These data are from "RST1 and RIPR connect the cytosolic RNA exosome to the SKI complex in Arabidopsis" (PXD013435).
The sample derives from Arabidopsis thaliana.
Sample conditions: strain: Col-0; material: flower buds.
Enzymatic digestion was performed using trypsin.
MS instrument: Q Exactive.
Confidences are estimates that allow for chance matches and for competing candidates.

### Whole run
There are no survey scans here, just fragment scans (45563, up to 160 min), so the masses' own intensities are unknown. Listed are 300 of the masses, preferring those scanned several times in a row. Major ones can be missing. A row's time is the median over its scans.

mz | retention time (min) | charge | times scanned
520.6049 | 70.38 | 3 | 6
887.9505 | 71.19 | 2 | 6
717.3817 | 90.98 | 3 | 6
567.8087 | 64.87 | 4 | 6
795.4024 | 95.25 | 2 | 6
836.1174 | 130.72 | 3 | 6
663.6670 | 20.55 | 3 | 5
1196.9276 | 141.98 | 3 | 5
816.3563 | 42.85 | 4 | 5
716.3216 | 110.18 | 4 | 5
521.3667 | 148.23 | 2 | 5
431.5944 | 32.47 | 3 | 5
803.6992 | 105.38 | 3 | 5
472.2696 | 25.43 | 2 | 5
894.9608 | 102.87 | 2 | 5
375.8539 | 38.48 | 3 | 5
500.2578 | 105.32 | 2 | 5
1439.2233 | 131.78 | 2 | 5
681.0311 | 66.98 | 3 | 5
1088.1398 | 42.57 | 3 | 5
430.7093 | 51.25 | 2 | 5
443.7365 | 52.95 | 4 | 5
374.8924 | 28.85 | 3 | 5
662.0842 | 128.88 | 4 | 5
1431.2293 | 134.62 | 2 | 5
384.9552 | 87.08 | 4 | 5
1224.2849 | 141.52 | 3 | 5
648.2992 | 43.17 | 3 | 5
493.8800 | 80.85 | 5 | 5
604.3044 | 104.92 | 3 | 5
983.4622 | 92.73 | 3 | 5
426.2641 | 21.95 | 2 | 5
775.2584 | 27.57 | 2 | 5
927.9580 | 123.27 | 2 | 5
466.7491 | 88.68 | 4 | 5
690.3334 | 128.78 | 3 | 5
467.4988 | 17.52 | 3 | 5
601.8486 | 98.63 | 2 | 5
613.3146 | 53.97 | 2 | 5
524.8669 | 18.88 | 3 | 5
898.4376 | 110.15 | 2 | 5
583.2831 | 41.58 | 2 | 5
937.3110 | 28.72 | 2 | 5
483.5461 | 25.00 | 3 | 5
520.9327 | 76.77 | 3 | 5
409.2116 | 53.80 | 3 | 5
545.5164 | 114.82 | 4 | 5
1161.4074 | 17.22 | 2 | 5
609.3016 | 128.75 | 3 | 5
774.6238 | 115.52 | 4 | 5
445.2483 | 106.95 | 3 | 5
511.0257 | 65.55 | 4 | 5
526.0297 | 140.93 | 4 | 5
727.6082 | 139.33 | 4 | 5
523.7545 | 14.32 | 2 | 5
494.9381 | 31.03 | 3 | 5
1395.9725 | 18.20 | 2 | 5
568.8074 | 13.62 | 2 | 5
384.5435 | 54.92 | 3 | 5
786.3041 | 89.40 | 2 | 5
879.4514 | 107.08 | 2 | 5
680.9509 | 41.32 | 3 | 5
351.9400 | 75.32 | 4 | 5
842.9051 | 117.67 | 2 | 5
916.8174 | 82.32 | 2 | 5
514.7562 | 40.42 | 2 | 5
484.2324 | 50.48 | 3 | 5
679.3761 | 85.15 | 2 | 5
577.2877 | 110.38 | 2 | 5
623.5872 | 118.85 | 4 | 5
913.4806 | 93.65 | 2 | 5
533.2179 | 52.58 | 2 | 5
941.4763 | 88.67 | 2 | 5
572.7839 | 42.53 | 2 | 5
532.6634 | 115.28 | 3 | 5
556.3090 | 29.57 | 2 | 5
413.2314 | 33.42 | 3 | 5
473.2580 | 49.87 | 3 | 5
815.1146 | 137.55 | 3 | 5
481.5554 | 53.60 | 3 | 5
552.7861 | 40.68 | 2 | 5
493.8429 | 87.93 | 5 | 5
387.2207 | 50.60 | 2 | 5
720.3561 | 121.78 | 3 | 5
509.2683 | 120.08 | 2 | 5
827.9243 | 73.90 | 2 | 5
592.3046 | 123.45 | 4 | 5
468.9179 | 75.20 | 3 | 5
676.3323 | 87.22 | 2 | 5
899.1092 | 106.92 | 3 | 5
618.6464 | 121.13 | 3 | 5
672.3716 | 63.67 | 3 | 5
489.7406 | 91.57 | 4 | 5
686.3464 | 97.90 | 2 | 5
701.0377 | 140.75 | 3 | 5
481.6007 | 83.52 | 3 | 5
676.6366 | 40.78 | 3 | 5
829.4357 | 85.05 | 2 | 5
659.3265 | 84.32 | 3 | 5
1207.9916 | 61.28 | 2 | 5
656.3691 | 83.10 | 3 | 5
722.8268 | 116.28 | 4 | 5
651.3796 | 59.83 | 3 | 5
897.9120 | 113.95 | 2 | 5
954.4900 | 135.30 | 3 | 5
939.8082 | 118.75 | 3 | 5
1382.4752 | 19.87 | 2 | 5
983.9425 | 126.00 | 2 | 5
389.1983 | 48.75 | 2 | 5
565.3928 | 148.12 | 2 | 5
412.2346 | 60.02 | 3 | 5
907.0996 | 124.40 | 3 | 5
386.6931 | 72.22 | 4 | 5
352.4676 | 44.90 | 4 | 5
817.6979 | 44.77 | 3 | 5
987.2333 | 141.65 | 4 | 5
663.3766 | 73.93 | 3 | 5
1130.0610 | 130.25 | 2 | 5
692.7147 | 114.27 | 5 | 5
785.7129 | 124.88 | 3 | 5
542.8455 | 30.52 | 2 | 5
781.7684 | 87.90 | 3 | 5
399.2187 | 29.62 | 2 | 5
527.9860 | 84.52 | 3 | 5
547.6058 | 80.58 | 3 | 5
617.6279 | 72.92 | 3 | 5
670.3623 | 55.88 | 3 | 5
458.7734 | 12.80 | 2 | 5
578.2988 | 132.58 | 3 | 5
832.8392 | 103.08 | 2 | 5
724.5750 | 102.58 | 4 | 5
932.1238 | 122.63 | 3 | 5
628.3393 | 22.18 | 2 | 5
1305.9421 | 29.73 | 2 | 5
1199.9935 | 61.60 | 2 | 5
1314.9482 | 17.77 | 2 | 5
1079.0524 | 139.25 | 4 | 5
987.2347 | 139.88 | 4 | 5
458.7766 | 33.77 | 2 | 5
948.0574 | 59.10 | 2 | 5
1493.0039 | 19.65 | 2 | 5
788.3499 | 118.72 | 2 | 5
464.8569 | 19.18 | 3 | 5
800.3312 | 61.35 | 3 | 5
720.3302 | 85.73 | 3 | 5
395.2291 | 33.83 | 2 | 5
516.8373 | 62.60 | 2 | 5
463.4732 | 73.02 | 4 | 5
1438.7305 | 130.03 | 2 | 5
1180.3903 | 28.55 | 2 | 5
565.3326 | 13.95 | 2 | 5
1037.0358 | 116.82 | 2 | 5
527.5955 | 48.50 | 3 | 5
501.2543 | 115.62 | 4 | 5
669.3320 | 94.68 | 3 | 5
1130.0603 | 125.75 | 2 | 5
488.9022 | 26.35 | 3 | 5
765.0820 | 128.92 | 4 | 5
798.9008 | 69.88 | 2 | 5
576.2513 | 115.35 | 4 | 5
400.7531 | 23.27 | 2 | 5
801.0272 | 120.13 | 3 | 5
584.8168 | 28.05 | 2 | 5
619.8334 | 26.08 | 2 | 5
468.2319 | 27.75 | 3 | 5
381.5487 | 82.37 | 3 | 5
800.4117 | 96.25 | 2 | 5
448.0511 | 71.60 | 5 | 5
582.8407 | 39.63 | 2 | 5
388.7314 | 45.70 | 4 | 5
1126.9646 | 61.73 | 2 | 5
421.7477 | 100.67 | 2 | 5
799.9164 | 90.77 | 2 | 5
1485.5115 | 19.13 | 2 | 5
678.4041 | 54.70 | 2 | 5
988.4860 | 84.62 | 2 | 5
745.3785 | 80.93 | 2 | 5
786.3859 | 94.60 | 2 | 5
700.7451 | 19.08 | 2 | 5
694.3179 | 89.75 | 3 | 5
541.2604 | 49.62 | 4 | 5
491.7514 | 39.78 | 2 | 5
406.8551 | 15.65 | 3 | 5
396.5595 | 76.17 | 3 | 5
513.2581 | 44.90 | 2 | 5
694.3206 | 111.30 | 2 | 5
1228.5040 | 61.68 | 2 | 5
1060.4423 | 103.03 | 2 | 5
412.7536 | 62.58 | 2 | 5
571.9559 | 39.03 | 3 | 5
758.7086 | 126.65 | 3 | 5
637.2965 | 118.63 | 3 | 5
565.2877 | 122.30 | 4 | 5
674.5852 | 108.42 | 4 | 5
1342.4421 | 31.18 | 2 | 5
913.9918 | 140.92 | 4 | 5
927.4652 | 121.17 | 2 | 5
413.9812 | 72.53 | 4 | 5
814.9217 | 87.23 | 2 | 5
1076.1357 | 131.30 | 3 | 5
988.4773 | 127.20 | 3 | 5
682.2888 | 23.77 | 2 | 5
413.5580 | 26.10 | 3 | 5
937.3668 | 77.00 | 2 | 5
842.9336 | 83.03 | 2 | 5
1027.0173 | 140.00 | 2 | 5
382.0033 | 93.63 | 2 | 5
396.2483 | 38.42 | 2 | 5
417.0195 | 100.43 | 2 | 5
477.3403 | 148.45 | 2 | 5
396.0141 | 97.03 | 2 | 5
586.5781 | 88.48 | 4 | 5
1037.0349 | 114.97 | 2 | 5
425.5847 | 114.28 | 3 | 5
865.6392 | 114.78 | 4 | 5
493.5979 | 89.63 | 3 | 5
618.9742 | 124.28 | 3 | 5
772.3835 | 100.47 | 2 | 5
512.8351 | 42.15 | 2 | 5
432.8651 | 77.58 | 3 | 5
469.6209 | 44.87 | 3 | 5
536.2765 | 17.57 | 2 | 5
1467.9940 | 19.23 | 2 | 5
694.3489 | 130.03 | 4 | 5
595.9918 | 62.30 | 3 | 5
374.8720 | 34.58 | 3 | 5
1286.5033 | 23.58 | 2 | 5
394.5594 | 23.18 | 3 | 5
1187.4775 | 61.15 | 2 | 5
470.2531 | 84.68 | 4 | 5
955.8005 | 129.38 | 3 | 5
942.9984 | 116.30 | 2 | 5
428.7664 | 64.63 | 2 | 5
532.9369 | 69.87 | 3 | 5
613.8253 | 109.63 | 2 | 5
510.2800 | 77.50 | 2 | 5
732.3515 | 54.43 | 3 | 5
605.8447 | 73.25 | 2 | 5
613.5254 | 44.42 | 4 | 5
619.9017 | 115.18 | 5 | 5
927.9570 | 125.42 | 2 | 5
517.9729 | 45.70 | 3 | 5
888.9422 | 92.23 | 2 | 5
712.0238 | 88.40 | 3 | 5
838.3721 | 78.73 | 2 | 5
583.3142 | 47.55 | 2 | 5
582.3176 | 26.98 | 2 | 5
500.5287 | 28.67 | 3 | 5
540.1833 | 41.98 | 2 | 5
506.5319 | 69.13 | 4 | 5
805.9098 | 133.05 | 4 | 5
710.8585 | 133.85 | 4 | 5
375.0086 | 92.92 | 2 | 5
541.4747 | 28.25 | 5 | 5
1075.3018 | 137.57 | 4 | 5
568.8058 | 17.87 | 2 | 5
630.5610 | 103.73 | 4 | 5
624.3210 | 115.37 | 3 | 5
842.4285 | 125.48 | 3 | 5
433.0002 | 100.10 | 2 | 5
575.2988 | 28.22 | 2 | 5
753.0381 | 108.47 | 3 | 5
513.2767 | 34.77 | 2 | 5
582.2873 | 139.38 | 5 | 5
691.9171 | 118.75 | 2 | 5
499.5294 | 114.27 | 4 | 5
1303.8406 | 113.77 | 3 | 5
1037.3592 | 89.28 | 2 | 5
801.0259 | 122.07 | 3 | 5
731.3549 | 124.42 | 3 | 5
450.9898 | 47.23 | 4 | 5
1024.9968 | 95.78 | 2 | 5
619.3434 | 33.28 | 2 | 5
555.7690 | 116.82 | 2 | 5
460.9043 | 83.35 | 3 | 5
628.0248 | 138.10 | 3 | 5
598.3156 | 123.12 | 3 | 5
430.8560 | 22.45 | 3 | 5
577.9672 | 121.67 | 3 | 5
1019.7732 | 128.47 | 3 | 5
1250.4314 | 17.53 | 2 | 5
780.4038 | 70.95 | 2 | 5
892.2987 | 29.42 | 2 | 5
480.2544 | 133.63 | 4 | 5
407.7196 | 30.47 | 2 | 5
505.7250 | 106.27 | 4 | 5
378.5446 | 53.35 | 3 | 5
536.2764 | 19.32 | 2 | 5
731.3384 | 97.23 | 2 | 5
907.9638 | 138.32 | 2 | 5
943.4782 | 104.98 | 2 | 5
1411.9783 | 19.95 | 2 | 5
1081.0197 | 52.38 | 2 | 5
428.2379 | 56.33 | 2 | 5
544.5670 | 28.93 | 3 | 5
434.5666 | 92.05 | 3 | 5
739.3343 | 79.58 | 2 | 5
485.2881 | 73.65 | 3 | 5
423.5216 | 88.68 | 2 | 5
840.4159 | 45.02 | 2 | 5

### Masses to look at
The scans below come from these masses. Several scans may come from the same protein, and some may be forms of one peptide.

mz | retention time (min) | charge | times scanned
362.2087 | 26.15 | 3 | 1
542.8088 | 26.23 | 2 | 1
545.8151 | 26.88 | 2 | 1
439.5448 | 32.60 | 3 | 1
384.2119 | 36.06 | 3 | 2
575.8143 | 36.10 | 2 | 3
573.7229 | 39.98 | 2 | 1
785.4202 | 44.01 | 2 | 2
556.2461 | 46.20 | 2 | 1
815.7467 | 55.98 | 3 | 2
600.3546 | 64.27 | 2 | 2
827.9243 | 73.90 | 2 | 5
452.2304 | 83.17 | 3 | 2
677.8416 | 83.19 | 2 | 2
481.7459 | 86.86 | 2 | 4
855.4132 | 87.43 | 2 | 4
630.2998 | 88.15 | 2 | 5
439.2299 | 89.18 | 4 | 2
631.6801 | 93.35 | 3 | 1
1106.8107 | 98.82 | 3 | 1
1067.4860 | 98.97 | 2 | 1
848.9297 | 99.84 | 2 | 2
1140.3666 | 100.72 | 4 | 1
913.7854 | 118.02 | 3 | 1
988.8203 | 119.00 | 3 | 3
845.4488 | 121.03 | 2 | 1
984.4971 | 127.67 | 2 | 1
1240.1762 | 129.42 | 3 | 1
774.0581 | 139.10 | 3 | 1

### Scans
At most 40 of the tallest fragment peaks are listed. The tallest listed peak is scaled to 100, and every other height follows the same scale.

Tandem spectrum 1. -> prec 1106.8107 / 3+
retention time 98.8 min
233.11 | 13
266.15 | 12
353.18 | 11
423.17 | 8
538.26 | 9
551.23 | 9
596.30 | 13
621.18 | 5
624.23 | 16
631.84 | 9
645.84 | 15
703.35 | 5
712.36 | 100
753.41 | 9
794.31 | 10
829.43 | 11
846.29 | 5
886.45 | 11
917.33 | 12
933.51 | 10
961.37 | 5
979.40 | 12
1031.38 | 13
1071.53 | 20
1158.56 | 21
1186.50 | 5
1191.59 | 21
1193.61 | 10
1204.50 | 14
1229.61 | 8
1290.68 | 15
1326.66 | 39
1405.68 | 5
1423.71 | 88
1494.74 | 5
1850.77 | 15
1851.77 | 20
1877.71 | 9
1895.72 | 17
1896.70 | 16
Fragment annotation: 233.11 [y2 +VD] | 829.43 [y7] | 886.45 [y8 +G] | 1071.53 [y11 +GGA] | 1158.56 [y12 +S] | 1229.61 [y13 +A] | 1326.66 [y14 +P] | 1423.71 [y15 +P] | 712.36 [y15++] | 1494.74 [y16 +A] | 423.17 [b3 +MYQ] | 551.23 [b5 +GA] | 794.31 [b8 +GGE] | 979.40 [b11 +AGG] | 1204.50 [b14 +PGA] | 1895.72 [b21] | 1405.68 [y15-H2O] | 703.35 [y15-H2O++] | 1186.50 [b14-H2O] | 1877.71 [b21-H2O] | 266.15 [int. APP] | 353.18 [int. PPAS]
Candidates:
* MYQGAGGEAGGPGASGMDDDAPPASGGAGPKIEEVD 0.90
From: Heat shock 70 kDa protein 1 (HSP70-1, P22953)

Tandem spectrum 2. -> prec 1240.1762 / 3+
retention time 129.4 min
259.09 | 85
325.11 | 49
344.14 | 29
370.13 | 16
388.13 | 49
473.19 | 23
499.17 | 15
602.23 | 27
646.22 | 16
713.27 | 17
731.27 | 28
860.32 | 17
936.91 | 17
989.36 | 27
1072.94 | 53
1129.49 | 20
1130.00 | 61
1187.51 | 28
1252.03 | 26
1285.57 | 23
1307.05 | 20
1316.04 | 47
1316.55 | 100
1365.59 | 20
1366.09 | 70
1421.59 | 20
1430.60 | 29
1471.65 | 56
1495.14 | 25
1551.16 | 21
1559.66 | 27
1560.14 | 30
Fragment annotation: 1285.57 [y13] | 1471.65 [y15 +GE] | 1072.94 [y22++] | 1129.49 [y23++ +L] | 1316.04 [y26++ +EED] | 1365.59 [y27++ +V] | 344.14 [b3 +DVE] | 473.19 [b4 +E] | 602.23 [b5 +E] | 731.27 [b6 +E] | 860.32 [b7 +E] | 989.36 [b8 +E] | 1307.05 [y26-H2O++] | 1421.59 [y28-NH3++] | 713.27 [b6-H2O] | 370.13 [int. EEE-H2O] | 388.13 [int. EEE]
Candidates:
* DVEEEEEEVEEDLGTDVEGDGEGSSGSGSGYENKR 0.90
From: Putative glycerol-3-phosphate transporter 4 (At4g17550, O23596)

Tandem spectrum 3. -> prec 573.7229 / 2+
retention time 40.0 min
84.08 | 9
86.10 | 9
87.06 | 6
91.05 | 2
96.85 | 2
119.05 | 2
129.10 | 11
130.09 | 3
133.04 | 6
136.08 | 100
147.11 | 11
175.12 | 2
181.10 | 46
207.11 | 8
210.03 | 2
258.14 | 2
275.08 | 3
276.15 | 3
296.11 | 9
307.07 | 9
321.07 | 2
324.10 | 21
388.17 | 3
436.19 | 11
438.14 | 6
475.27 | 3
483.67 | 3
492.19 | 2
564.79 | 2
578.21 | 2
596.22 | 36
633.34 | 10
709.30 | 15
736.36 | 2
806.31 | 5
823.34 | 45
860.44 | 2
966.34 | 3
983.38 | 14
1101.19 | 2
Fragment annotation: 147.11 [y1 +K] | 276.15 [y2 +E] | 436.19 [y3 +C[Carbamidomethyl]] | 596.22 [y4 +C[Carbamidomethyl]] | 709.30 [y5 +I] | 823.34 [y6 +N] | 983.38 [y7 +C[Carbamidomethyl]] | 492.19 [y7++] | 324.10 [b2 +YC[Carbamidomethyl]] | 438.14 [b3 +N] | 129.10 [y1-H2O] | 130.09 [y1-NH3] | 258.14 [y2-H2O] | 578.21 [y4-H2O] | 483.67 [y7-NH3++] | 296.11 [a2] | 275.08 [int. C[Carbamidomethyl]N] | 321.07 [int. C[Carbamidomethyl]C[Carbamidomethyl]] | 388.17 [int. C[Carbamidomethyl]NI] | 84.08 [immonium K-NH3] | 86.10 [immonium L/I] | 87.06 [immonium N] | 133.04 [immonium C(cam)] | 136.08 [immonium Y]
Candidates:
* YC[Carbamidomethyl]NIC[Carbamidomethyl]C[Carbamidomethyl]EK 0.99
From: Gibberellin-regulated protein 10 (GASA10, Q8LFM2)

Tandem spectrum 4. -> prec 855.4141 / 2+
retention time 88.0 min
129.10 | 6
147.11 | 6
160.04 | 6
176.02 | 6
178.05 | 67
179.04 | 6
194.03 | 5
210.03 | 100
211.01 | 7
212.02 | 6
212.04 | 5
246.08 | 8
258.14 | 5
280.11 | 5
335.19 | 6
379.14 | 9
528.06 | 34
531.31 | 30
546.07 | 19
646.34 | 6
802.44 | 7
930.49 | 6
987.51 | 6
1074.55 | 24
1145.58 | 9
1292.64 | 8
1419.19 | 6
Fragment annotation: 147.11 [y1 +K] | 335.19 [y3 +TS] | 531.31 [y5 +PV] | 646.34 [y6 +D] | 802.44 [y8 +GV] | 930.49 [y10 +GA] | 987.51 [y11 +G] | 1074.55 [y12 +S] | 1145.58 [y13 +A] | 1292.64 [y14 +F] | 258.14 [b3 +TGV] | 129.10 [y1-H2O] | 379.14 [int. C[Carbamidomethyl]FA]
Candidates:
* TGVC[Carbamidomethyl]FASGGAGVDPVTSK 0.99
From: GDSL esterase/lipase EXL4 (EXL4, Q0WUV7)

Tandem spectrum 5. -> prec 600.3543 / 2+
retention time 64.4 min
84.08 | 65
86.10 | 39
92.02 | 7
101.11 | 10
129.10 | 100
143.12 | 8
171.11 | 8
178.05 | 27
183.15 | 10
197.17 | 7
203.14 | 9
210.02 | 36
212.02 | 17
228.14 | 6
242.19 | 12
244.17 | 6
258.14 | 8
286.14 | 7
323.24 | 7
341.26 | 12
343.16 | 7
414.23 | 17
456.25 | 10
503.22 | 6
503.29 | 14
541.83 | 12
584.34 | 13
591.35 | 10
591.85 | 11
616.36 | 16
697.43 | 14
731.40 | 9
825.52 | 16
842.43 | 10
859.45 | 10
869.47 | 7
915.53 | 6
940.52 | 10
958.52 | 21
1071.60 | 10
Fragment annotation: 203.14 [y2 +LA] | 503.29 [y5 +KN[Deamidated]G] | 616.36 [y6 +I] | 731.40 [y7 +D] | 859.45 [y8 +Q] | 958.52 [y9 +V] | 1071.60 [y10 +L] | 242.19 [b2 +KL] | 341.26 [b3 +V] | 584.34 [b5 +QD] | 697.43 [b6 +I] | 825.52 [b7 +K] | 842.43 [y8-NH3] | 940.52 [y9-H2O] | 323.24 [b3-H2O] | 101.11 [a1] | 591.35 [parent-H2O++] | 591.85 [parent-NH3++] | 143.12 [int. GL-CO] | 171.11 [int. GL] | 228.14 [int. VQ] | 286.14 [int. N[Deamidated]GL] | 343.16 [int. VQD] | 414.23 [int. IKN[Deamidated]G] | 456.25 [int. LVQD] | 84.08 [immonium K-NH3] | 86.10 [immonium L/I]
Candidates:
* KLVQDIKN[Deamidated]GLA 0.95
From: GDSL esterase/lipase EXL4 (EXL4, Q0WUV7)

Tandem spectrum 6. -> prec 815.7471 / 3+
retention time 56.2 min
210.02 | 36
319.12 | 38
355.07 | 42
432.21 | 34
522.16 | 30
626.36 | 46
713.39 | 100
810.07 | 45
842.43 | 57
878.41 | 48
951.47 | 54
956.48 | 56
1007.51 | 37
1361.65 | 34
Fragment annotation: 626.36 [y6] | 713.39 [y7 +S] | 842.43 [y8 +E] | 956.48 [y9 +N] | 1007.51 [y19++] | 319.12 [b4] | 432.21 [b5 +I] | 1361.65 [b14] | 878.41 [y17-NH3++] | 810.07 [parent-NH3+++]
Candidates:
* SSGSIIKQTGEGTDKNESPTVGPR 0.90
From: WD-40 repeat-containing protein MSI4 (MSI4, O22607)

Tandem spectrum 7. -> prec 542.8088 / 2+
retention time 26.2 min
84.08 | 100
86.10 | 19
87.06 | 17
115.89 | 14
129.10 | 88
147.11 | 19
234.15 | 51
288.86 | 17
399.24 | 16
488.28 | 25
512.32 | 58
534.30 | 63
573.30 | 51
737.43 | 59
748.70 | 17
Fragment annotation: 147.11 [y1 +K] | 234.15 [y2 +S] | 573.30 [y5 +PQN] | 399.24 [b3 +IRE] | 512.32 [b4 +L] | 737.43 [b6 +PQ] | 129.10 [y1-H2O] | 534.30 [parent-NH3++] | 84.08 [immonium K-NH3] | 86.10 [immonium L/I] | 87.06 [immonium N]
Candidates:
* IRELPQNSK 0.99
From: WD-40 repeat-containing protein MSI4 (MSI4, O22607) (or a close relative)

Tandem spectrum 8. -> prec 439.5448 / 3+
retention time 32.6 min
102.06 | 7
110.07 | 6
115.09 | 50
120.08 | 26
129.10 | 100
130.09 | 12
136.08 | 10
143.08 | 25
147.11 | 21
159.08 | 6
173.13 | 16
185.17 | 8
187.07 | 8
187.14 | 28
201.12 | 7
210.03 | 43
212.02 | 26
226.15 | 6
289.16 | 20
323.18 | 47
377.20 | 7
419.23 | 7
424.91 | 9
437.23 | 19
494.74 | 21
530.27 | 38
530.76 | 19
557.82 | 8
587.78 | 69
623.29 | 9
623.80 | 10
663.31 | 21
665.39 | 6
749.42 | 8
Fragment annotation: 289.16 [y2 +NR] | 323.18 [y5++ +ARE] | 437.23 [y7++ +LD] | 494.74 [y8++ +D] | 530.27 [y9++ +A] | 587.78 [y10++ +D] | 623.29 [y11++ +A] | 143.08 [b2 +AA] | 115.09 [a2] | 159.08 [int. AD-CO] | 187.07 [int. AD] | 102.06 [immonium E] | 623.80 [y11++ M+1]
Candidates:
* AADADLDARENR 0.99
From: DNA replication licensing factor MCM2 (MCM2, Q9LPD9)

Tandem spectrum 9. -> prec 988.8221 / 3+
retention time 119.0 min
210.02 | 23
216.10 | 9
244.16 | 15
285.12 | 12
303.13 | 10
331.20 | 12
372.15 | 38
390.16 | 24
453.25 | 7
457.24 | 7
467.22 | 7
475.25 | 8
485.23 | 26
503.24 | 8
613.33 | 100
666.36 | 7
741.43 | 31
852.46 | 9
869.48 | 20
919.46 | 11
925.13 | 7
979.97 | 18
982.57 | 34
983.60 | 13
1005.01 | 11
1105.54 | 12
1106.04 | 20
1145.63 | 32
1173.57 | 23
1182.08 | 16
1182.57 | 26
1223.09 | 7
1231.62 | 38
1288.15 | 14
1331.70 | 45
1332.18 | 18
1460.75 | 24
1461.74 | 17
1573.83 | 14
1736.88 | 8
Fragment annotation: no ion series assigned
Candidates: unknown

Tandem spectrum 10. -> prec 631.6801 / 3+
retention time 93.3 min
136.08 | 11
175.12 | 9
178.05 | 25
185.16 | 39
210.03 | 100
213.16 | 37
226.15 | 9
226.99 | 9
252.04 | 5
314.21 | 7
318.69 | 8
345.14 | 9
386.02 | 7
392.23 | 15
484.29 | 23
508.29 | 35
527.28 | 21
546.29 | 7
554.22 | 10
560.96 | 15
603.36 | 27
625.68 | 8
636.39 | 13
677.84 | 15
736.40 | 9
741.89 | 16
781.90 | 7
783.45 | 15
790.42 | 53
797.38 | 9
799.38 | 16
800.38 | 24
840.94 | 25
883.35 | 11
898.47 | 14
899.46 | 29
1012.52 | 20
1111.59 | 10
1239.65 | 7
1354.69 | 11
Fragment annotation: 175.12 [y1 +R] | 508.29 [y4 +GYI] | 318.69 [y5++ +K] | 783.45 [y6 +F] | 392.23 [y6++] | 898.47 [y7 +D] | 1012.52 [y8 +N] | 1111.59 [y9 +V] | 1239.65 [y10 +Q] | 677.84 [y11++ +D] | 741.89 [y12++ +K] | 790.42 [y13++ +P] | 527.28 [y13+++] | 840.94 [y14++ +T] | 560.96 [y14+++] | 213.16 [b2 +VL] | 314.21 [b3 +T] | 781.90 [y13-NH3++] | 185.16 [a2] | 625.68 [parent-H2O+++] | 226.15 [int. PK] | 136.08 [immonium Y]
Candidates:
* VLTPKDQVNDFKGYIR 0.99
From: GDSL esterase/lipase EXL4 (EXL4, Q0WUV7)
Likely co-fragmented peptide: DHSDVSNQLYANYAIGK (3+), giving 554.22 [b5] | 736.40 [y7] | 883.35 [b8] | 899.46 [y8]

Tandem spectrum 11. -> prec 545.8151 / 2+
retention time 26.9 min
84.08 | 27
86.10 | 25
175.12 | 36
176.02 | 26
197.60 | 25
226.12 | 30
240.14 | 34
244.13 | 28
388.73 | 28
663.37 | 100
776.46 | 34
Fragment annotation: 175.12 [y1 +R] | 663.37 [y6] | 776.46 [y7 +I] | 388.73 [y7++] | 244.13 [b3 +ATA] | 226.12 [b3-H2O] | 84.08 [immonium K-NH3] | 86.10 [immonium L/I]
Candidates:
* ATAAISSSVKR 0.90
From: 3-hydroxyacyl-CoA dehydrogenase family protein (At3g15290, Q9LDF5)

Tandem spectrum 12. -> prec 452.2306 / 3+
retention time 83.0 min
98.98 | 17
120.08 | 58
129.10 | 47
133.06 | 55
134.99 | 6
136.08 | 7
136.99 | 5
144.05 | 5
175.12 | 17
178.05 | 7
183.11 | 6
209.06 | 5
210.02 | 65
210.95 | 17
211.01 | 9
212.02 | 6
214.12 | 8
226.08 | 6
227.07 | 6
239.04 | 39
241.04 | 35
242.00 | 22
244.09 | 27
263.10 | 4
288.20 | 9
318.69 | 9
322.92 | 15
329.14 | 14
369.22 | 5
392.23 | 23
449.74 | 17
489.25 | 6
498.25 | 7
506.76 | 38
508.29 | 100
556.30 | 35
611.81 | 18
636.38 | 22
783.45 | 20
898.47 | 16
Against scan 10, this peptide measures about 538.35 Da lighter. Shared peaks include scan 10's y1, y4, y5++, y6, y6++ and y7.
Fragment annotation: 175.12 [y1 +R] | 288.20 [y2 +I] | 508.29 [y4 +GY] | 636.38 [y5 +K] | 318.69 [y5++] | 783.45 [y6 +F] | 392.23 [y6++] | 898.47 [y7 +D] | 449.74 [y7++] | 506.76 [y8++ +N] | 556.30 [y9++ +V] | 244.09 [b2 +DQ] | 498.25 [y8-NH3++] | 611.81 [y10-NH3++] | 226.08 [b2-H2O] | 227.07 [b2-NH3] | 214.12 [int. VN] | 263.10 [int. DF] | 329.14 [int. VND] | 120.08 [immonium F] | 136.08 [immonium Y]
Candidates:
* DQVNDFKGYIR 0.99
From: GDSL esterase/lipase EXL4 (EXL4, Q0WUV7)

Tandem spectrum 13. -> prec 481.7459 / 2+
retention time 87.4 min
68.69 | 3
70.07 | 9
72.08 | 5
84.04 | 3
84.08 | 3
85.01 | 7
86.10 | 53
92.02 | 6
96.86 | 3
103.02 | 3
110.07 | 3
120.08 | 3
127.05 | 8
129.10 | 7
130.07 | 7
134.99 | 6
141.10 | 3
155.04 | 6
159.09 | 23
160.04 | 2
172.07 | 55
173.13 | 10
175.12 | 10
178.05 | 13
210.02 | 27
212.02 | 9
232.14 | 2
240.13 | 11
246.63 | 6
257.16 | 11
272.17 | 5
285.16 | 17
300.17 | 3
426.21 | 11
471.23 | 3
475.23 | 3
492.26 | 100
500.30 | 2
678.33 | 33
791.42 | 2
Fragment annotation: 175.12 [y1 +R] | 232.14 [y2 +G] | 492.26 [y4 +PY] | 246.63 [y4++] | 678.33 [y5 +W] | 791.42 [y6 +I] | 172.07 [b2 +GN] | 285.16 [b3 +I] | 471.23 [b4 +W] | 475.23 [y4-NH3] | 155.04 [b2-NH3] | 257.16 [a3] | 272.17 [int. IW-CO] | 300.17 [int. IW] | 70.07 [immonium P] | 86.10 [immonium L/I] | 159.09 [immonium W]
Candidates:
* GNIWPYGR 0.99
From: GDSL esterase/lipase EXL4 (EXL4, Q0WUV7)

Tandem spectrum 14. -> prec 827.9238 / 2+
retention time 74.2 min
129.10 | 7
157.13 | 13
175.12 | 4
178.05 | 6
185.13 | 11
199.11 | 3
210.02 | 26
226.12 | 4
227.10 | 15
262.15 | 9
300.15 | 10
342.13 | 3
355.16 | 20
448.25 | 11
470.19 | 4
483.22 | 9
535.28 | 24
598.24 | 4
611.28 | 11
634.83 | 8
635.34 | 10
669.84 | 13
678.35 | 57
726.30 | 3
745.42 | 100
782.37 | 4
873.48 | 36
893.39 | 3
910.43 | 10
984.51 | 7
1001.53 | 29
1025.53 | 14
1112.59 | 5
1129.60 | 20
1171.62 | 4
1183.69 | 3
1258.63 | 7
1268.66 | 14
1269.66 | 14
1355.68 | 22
Fragment annotation: 175.12 [y1 +R] | 262.15 [y2 +S] | 448.25 [y4 +SV] | 535.28 [y5 +S] | 745.42 [y7 +PI] | 873.48 [y8 +Q] | 1001.53 [y9 +Q] | 1129.60 [y10 +Q] | 1258.63 [y11 +E] | 1355.68 [y12 +P] | 678.35 [y12++] | 185.13 [b2 +AL] | 300.15 [b3 +D] | 782.37 [b7] | 910.43 [b8 +Q] | 984.51 [y9-NH3] | 669.84 [y12-NH3++] | 893.39 [b8-NH3] | 157.13 [a2] | 199.11 [int. PE-CO] | 226.12 [int. QP] | 227.10 [int. PE] | 342.13 [int. DPE] | 355.16 [int. PEQ] | 470.19 [int. DPEQ] | 483.22 [int. PEQQ] | 611.28 [int. PEQQQ]
Candidates:
* ALDPEQQQPISSVSR 0.99
From: D-xylose-proton symporter-like 2 (At5g17010, Q6AWX0)

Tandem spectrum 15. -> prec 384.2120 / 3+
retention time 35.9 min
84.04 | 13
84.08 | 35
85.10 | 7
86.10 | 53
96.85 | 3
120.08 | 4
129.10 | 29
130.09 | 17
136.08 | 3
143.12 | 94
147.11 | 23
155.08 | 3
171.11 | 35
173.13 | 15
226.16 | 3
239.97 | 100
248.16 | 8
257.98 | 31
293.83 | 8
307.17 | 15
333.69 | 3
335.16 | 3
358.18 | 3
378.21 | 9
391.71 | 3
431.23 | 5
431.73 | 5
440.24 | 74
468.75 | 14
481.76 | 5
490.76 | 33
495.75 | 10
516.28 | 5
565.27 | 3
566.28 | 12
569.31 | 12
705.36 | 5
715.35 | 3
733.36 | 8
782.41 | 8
Fragment annotation: 147.11 [y1 +K] | 248.16 [y2 +T] | 782.41 [y6] | 391.71 [y6++] | 440.24 [y7++ +P] | 293.83 [y7+++] | 490.76 [y8++ +T] | 171.11 [b2 +GL] | 129.10 [y1-H2O] | 130.09 [y1-NH3] | 431.23 [y7-H2O++] | 431.73 [y7-NH3++] | 481.76 [y8-H2O++] | 143.12 [a2] | 378.21 [parent-H2O+++] | 733.36 [int. PNRYTT] | 84.08 [immonium K-NH3] | 86.10 [immonium L/I] | 136.08 [immonium Y]
Candidates:
* GLTPNRYTTK 0.99
From: GDSL esterase/lipase EXL4 (EXL4, Q0WUV7)

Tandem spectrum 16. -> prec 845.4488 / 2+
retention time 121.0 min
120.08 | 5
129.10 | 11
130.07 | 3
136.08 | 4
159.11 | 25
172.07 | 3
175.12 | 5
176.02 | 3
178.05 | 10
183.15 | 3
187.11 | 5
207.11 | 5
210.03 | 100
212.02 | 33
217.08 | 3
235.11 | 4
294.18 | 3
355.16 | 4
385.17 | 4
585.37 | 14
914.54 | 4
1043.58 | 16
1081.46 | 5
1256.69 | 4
Fragment annotation: 175.12 [y1 +R] | 585.37 [y5] | 914.54 [y8 +LTD] | 1043.58 [y9 +E] | 1256.69 [y11 +NV] | 235.11 [b2 +SF] | 207.11 [a2] | 120.08 [immonium F]
Candidates:
* SFAQNVELTDPILSR 0.90
From: DNA replication licensing factor MCM2 (MCM2, Q9LPD9)

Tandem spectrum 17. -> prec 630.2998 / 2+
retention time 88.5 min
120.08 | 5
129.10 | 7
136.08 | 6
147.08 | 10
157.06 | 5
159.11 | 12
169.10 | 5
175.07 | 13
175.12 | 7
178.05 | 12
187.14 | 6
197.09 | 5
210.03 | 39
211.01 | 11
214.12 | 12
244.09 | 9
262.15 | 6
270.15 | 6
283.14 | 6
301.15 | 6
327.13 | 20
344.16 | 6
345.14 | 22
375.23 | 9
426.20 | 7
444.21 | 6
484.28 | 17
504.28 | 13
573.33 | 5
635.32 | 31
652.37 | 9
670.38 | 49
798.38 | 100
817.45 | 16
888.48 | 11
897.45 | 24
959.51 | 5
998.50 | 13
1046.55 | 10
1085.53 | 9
Fragment annotation: no ion series assigned
Candidates: none found

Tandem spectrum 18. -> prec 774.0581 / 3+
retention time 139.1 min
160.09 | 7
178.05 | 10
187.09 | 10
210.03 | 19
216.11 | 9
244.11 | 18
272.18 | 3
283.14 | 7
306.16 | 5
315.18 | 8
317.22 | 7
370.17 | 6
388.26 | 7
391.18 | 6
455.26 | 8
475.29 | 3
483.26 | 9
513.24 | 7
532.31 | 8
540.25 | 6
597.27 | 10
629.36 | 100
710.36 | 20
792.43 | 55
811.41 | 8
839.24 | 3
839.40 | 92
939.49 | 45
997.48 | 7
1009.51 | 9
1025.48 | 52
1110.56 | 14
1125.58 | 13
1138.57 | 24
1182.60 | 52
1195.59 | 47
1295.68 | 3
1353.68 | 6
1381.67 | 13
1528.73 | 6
Fragment annotation: 1025.48 [y9] | 513.24 [y9++] | 1138.57 [y10 +I] | 1381.67 [y12 +QD] | 939.49 [b7] | 1182.60 [b9 +QD] | 1295.68 [b10 +I] | 272.18 [a2]
Candidates:
* WIKEWVPQDIVATEDTFSR 0.60
* anything else 0.40
From: Zinc finger (C2H2 type) family protein (YY1, F4JGT7), if the peptide is right

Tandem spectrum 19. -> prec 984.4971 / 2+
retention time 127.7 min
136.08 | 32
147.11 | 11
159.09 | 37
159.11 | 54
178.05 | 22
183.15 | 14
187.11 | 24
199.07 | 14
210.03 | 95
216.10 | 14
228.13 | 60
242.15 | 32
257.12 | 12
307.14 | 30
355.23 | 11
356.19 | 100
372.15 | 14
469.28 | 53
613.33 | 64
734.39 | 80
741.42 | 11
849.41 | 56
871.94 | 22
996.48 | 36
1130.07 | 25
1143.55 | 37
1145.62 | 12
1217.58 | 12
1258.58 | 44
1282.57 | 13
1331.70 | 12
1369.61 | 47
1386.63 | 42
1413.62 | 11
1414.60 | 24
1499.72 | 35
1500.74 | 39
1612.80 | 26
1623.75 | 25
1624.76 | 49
Fragment annotation: 147.11 [y1 +K] | 307.14 [y2 +C[Carbamidomethyl]] | 734.39 [y6] | 849.41 [y7 +N[Deamidated]] | 996.48 [y8 +F] | 1143.55 [y9 +F] | 1258.58 [y10 +D] | 1386.63 [y11 +Q] | 1499.72 [y12 +L] | 1612.80 [y13 +L] | 228.13 [b2 +VQ] | 356.19 [b3 +Q] | 469.28 [b4 +L] | 1369.61 [y11-NH3] | 1217.58 [b10-NH3] | 242.15 [int. QL] | 257.12 [int. QQ] | 355.23 [int. QLL]
Candidates:
* VQQLLQDFFN[Deamidated]GKELC[Carbamidomethyl]K 0.99
From: Heat shock 70 kDa protein 1 (HSP70-1, P22953) (or a close relative)

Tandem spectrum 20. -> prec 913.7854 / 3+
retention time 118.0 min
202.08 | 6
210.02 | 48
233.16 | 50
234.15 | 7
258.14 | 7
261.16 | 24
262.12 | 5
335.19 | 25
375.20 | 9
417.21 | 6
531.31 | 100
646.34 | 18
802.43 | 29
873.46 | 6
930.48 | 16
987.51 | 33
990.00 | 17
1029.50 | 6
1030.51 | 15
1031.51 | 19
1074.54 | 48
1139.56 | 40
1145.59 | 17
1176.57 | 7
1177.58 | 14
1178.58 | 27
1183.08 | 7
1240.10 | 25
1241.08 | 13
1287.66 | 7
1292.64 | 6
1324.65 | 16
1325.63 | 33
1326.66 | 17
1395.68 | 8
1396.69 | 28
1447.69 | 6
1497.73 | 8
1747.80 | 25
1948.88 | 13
Compared with scan 4, this peptide measures about 1029.52 Da heavier. Shared peaks include scan 4's y3, y5, y6, y8, y10, y11, y12 and y14. Shifted by that mass: that scan's b3 to 1287.66 (b12 here).
Fragment annotation: 234.15 [y2 +SK] | 335.19 [y3 +T] | 531.31 [y5 +PV] | 646.34 [y6 +D] | 802.43 [y8 +GV] | 873.46 [y9 +A] | 930.48 [y10 +G] | 987.51 [y11 +G] | 1074.54 [y12 +S] | 1292.64 [y14 +FA] | 990.00 [y20++] | 1139.56 [y23++ +PSD] | 1183.08 [y24++ +S] | 1240.10 [y25++ +N] | 261.16 [b2 +LF] | 375.20 [b3 +N] | 1287.66 [b12] | 1447.69 [b13 +C[Carbamidomethyl]] | 233.16 [a2] | 202.08 [int. NS] | 258.14 [int. TGV] | 262.12 [int. FN]
Candidates:
* LFNSPSDLRTGVC[Carbamidomethyl]FASGGAGVDPVTSK 0.99
From: GDSL esterase/lipase EXL4 (EXL4, Q0WUV7)

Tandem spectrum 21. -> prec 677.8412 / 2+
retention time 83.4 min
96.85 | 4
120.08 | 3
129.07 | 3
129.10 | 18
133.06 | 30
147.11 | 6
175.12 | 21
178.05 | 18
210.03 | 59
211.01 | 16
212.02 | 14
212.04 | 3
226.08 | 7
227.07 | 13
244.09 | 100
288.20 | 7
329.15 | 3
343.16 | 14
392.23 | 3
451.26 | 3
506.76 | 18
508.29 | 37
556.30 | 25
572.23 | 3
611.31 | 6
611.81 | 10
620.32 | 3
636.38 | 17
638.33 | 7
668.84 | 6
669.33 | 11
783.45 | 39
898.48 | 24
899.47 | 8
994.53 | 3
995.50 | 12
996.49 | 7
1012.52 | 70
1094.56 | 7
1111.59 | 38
Same neutral mass as scan 12, in a different charge state and at about the same time. Shared peaks include scan 12's y2, y4, y5, y6, y6++, y7, y8++ and y9++.
Fragment annotation: 175.12 [y1 +R] | 288.20 [y2 +I] | 451.26 [y3 +Y] | 508.29 [y4 +G] | 636.38 [y5 +K] | 783.45 [y6 +F] | 392.23 [y6++] | 898.48 [y7 +D] | 1012.52 [y8 +N] | 506.76 [y8++] | 1111.59 [y9 +V] | 556.30 [y9++] | 620.32 [y10++ +Q] | 244.09 [b2 +DQ] | 343.16 [b3 +V] | 572.23 [b5 +ND] | 995.50 [y8-NH3] | 1094.56 [y9-NH3] | 611.81 [y10-NH3++] | 226.08 [b2-H2O] | 227.07 [b2-NH3] | 668.84 [parent-H2O++] | 669.33 [parent-NH3++] | 329.15 [int. VND] | 120.08 [immonium F]
Candidates:
* DQVNDFKGYIR 0.99
From: GDSL esterase/lipase EXL4 (EXL4, Q0WUV7)

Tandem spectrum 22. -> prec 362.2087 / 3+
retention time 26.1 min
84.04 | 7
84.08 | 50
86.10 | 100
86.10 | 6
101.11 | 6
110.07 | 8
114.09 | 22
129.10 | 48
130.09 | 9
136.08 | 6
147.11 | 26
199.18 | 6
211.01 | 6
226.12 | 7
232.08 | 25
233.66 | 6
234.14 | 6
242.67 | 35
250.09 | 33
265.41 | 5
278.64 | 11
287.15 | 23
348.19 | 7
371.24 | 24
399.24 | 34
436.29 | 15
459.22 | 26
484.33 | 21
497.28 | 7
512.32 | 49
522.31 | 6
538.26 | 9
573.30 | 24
The same neutral mass as scan 7, at another charge and at about the same time. Recurring here: scan 7's b3, b4, y1, y2 and y5.
Fragment annotation: 147.11 [y1 +K] | 234.14 [y2 +S] | 348.19 [y3 +N] | 573.30 [y5 +PQ] | 287.15 [y5++] | 399.24 [b3 +IRE] | 512.32 [b4 +L] | 129.10 [y1-H2O] | 130.09 [y1-NH3] | 459.22 [y4-NH3] | 278.64 [y5-NH3++] | 371.24 [a3] | 484.33 [a4] | 226.12 [int. PQ] | 84.04 [immonium E-H2O] | 84.08 [immonium K-NH3] | 86.10 [immonium L/I] | 101.11 [immonium K]
Candidates:
* IRELPQNSK 0.99
From: WD-40 repeat-containing protein MSI4 (MSI4, O22607) (or a close relative)

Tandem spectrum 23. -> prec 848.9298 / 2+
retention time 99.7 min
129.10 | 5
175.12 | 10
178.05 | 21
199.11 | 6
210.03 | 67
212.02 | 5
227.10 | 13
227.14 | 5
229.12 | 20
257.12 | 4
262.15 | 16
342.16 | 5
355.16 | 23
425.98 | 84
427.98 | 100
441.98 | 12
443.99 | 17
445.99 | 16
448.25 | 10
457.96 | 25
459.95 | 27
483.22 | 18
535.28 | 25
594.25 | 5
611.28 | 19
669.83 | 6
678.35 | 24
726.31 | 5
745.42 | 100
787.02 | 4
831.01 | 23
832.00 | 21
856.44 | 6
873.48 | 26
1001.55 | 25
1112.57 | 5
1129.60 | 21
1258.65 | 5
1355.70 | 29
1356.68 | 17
Compared with scan 14, this peptide measures about 42.01 Da heavier. The peaks in common include that scan's y5, y7, y8, y9, y10, y11, y12 and y12++. Moved by the same mass: that scan's b2 to 227.14, b3 to 342.16.
Fragment annotation: 175.12 [y1 +R] | 262.15 [y2 +S] | 448.25 [y4 +SV] | 535.28 [y5 +S] | 745.42 [y7 +PI] | 873.48 [y8 +Q] | 1001.55 [y9 +Q] | 1129.60 [y10 +Q] | 1258.65 [y11 +E] | 1355.70 [y12 +P] | 678.35 [y12++] | 227.14 [b2 +[Acetyl]-AL] | 342.16 [b3 +D] | 856.44 [y8-NH3] | 1112.57 [y10-NH3] | 669.83 [y12-NH3++] | 355.16 [int. PEQ] | 483.22 [int. PEQQ]
Candidates:
* [Acetyl]-ALDPEQQQPISSVSR 0.99
From: D-xylose-proton symporter-like 2 (At5g17010, Q6AWX0)

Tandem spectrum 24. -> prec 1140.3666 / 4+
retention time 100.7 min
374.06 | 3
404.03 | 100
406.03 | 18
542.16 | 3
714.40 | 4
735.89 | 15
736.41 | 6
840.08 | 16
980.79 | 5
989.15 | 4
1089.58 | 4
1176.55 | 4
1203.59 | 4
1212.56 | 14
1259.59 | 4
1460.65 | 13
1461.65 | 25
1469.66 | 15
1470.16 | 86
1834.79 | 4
Fragment annotation: no ion series assigned
Candidates: no reliable match

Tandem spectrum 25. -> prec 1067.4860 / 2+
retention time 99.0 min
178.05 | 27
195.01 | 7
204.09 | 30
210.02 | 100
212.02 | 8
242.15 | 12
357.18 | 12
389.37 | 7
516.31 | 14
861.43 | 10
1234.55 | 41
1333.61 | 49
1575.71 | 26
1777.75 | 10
Fragment annotation: 516.31 [y4] | 861.43 [y7 +SEE] | 1234.55 [y10 +DEE] | 1333.61 [y11 +V] | 1575.71 [y13 +NQ] | 242.15 [b2 +LQ] | 357.18 [b3 +D]
Candidates:
* LQDAMNQVDEESEELQQK 0.90
From: Vacuolar protein-sorting-associated protein 37 homolog 2 (VPS37-2, Q3EBL9)

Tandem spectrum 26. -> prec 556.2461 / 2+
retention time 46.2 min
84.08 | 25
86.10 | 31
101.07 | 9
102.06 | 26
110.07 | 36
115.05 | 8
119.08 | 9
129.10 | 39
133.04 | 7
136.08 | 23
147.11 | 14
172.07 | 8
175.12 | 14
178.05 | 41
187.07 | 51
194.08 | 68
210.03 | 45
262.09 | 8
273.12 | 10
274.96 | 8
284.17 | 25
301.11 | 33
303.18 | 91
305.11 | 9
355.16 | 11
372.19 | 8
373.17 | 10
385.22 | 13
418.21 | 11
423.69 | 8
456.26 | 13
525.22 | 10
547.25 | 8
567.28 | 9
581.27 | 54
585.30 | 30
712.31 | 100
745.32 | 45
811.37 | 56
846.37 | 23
Fragment annotation: 175.12 [y1 +R] | 303.18 [y2 +Q] | 418.21 [y3 +D] | 581.27 [y4 +Y] | 712.31 [y5 +M] | 811.37 [y6 +V] | 115.05 [b2 +GG] | 172.07 [b3 +G] | 301.11 [b4 +E] | 273.12 [a4] | 101.07 [immonium Q] | 102.06 [immonium E] | 136.08 [immonium Y]
Candidates:
* GGGEVMYDQR 0.99
From: SNW/SKI-interacting protein (SKIP, O80653)

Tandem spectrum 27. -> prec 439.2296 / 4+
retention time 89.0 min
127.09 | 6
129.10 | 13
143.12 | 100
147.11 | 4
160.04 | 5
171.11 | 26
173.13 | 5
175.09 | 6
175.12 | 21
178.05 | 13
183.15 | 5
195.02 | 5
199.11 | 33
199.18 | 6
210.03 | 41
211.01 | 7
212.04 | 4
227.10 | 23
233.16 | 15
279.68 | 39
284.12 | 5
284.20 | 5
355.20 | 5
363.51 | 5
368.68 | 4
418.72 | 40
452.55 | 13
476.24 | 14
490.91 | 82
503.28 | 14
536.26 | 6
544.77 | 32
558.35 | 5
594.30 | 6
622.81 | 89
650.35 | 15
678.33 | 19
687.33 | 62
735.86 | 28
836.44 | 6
Fragment annotation: 175.12 [y1 +R] | 558.35 [y4 +LNR] | 279.68 [y4++] | 836.44 [y6 +YD] | 418.72 [y6++] | 476.24 [y7++ +D] | 544.77 [y8++ +H] | 363.51 [y8+++] | 594.30 [y9++ +V] | 622.81 [y10++ +G] | 687.33 [y11++ +E] | 735.86 [y12++ +P] | 490.91 [y12+++] | 171.11 [b2 +GI] | 284.20 [b3 +L] | 536.26 [y8-NH3++] | 678.33 [y11-H2O++] | 143.12 [a2] | 199.11 [int. PE-CO] | 227.10 [int. PE] | 284.12 [int. PEG]
Candidates:
* GILPEGVHDYDLNRR 0.99
From: Uncharacterized protein (At1g02813, F4HXM8)

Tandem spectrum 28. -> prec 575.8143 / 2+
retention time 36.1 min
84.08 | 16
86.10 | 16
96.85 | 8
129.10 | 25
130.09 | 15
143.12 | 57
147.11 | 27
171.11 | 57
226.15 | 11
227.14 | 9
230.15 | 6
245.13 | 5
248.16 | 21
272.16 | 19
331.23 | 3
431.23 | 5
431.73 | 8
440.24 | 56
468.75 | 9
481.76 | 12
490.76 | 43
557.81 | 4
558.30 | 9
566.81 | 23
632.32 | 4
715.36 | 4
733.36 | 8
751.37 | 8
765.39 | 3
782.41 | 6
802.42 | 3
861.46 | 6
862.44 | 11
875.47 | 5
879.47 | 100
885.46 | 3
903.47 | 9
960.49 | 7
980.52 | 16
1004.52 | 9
Same neutral mass as scan 15, in a different charge state and at about the same time. Shared peaks include that scan's b2, y1, y2, y6, y7++ and y8++.
Fragment annotation: 147.11 [y1 +K] | 248.16 [y2 +T] | 782.41 [y6] | 879.47 [y7 +P] | 440.24 [y7++] | 980.52 [y8 +T] | 490.76 [y8++] | 171.11 [b2 +GL] | 272.16 [b3 +T] | 802.42 [b7] | 903.47 [b8 +T] | 1004.52 [b9 +T] | 129.10 [y1-H2O] | 130.09 [y1-NH3] | 230.15 [y2-H2O] | 765.39 [y6-NH3] | 861.46 [y7-H2O] | 862.44 [y7-NH3] | 431.23 [y7-H2O++] | 431.73 [y7-NH3++] | 481.76 [y8-H2O++] | 885.46 [b8-H2O] | 143.12 [a2] | 875.47 [a8] | 566.81 [parent-H2O++] | 632.32 [int. PNRYT] | 733.36 [int. PNRYTT] | 84.08 [immonium K-NH3] | 86.10 [immonium L/I]
Candidates:
* GLTPNRYTTK 0.99
From: GDSL esterase/lipase EXL4 (EXL4, Q0WUV7)

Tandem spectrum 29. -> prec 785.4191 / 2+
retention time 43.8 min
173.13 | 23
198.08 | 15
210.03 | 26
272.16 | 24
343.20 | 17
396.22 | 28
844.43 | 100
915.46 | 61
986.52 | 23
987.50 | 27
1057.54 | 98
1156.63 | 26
Fragment annotation: 844.43 [y7] | 915.46 [y8 +A] | 1057.54 [y10 +AA] | 272.16 [b3 +TVA] | 343.20 [b4 +A] | 396.22 [b5-H2O] | 173.13 [a2]
Candidates:
* TVAAAVAAAPENSNKR 0.90
From: Pectinesterase/pectinesterase inhibitor 3 (PME3, O49006)

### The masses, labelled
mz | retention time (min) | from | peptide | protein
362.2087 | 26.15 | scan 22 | IRELPQNSK | MSI4 (or a close relative)
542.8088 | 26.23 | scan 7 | IRELPQNSK | MSI4 (or a close relative)
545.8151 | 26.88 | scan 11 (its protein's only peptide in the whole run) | ATAAISSSVKR | 3-hydroxyacyl-CoA dehydrogenase family protein (Q9LDF5) (rests on one peptide)
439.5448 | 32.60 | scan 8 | AADADLDARENR | MCM2
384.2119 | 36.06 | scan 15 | GLTPNRYTTK | EXL4
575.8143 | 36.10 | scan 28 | GLTPNRYTTK | EXL4
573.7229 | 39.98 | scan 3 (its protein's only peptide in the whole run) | YC[Carbamidomethyl]NIC[Carbamidomethyl]C[Carbamidomethyl]EK | GASA10 (rests on one peptide)
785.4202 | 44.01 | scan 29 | TVAAAVAAAPENSNKR | PME3
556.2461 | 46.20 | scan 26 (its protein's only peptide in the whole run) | GGGEVMYDQR | SKIP (rests on one peptide)
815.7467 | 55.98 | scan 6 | SSGSIIKQTGEGTDKNESPTVGPR | MSI4
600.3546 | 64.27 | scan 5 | KLVQDIKN[Deamidated]GLA | EXL4
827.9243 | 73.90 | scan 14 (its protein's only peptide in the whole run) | ALDPEQQQPISSVSR | At5g17010 (rests on one peptide)
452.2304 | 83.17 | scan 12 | DQVNDFKGYIR | EXL4
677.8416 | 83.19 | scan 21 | DQVNDFKGYIR | EXL4
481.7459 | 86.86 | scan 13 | GNIWPYGR | EXL4
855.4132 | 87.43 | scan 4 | TGVC[Carbamidomethyl]FASGGAGVDPVTSK | EXL4
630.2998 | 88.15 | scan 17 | unlabelled | -
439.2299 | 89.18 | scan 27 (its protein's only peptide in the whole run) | GILPEGVHDYDLNRR | Uncharacterized protein (F4HXM8) (rests on one peptide)
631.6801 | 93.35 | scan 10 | VLTPKDQVNDFKGYIR | EXL4
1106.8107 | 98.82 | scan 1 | MYQGAGGEAGGPGASGMDDDAPPASGGAGPKIEEVD | HSP70-1
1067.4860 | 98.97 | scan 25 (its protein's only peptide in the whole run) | LQDAMNQVDEESEELQQK | VPS37-2 (rests on one peptide)
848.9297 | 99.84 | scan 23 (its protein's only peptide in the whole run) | [Acetyl]-ALDPEQQQPISSVSR | At5g17010 (rests on one peptide)
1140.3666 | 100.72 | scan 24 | unlabelled | -
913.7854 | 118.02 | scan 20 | LFNSPSDLRTGVC[Carbamidomethyl]FASGGAGVDPVTSK | EXL4
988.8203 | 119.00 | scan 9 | unlabelled | -
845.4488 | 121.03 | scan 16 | SFAQNVELTDPILSR | MCM2
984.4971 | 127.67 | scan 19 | VQQLLQDFFN[Deamidated]GKELC[Carbamidomethyl]K | HSP70-1 (or a close relative)
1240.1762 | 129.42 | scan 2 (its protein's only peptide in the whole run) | DVEEEEEEVEEDLGTDVEGDGEGSSGSGSGYENKR | At4g17550 (rests on one peptide)
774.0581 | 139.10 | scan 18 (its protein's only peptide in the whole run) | WIKEWVPQDIVATEDTFSR (uncertain) | YY1, if the peptide is right (rests on one peptide)

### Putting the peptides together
- Scans 1 and 19: 2 peptides of Heat shock 70 kDa protein 1 (HSP70-1, P22953). These scans cover residues 352-367 and 616-651 of its 651 residues. 1 of the peptides could also come from a close relative.
- Scans 4, 5, 10, 12, 13, 15, 20, 21 and 28: 7 peptides of GDSL esterase/lipase EXL4 (EXL4, Q0WUV7). These scans cover residues 51-58, 95-121, 125-140, 183-192 and 333-343 of its 343 residues.
- Scans 6, 7 and 22: 2 peptides of WD-40 repeat-containing protein MSI4 (MSI4, O22607). These scans cover residues 170-178 and 262-285 of its 507 residues. 1 of the peptides could also come from a close relative.
- Scans 8 and 16: 2 peptides of DNA replication licensing factor MCM2 (MCM2, Q9LPD9). These scans cover residues 110-121 and 668-682 of its 936 residues.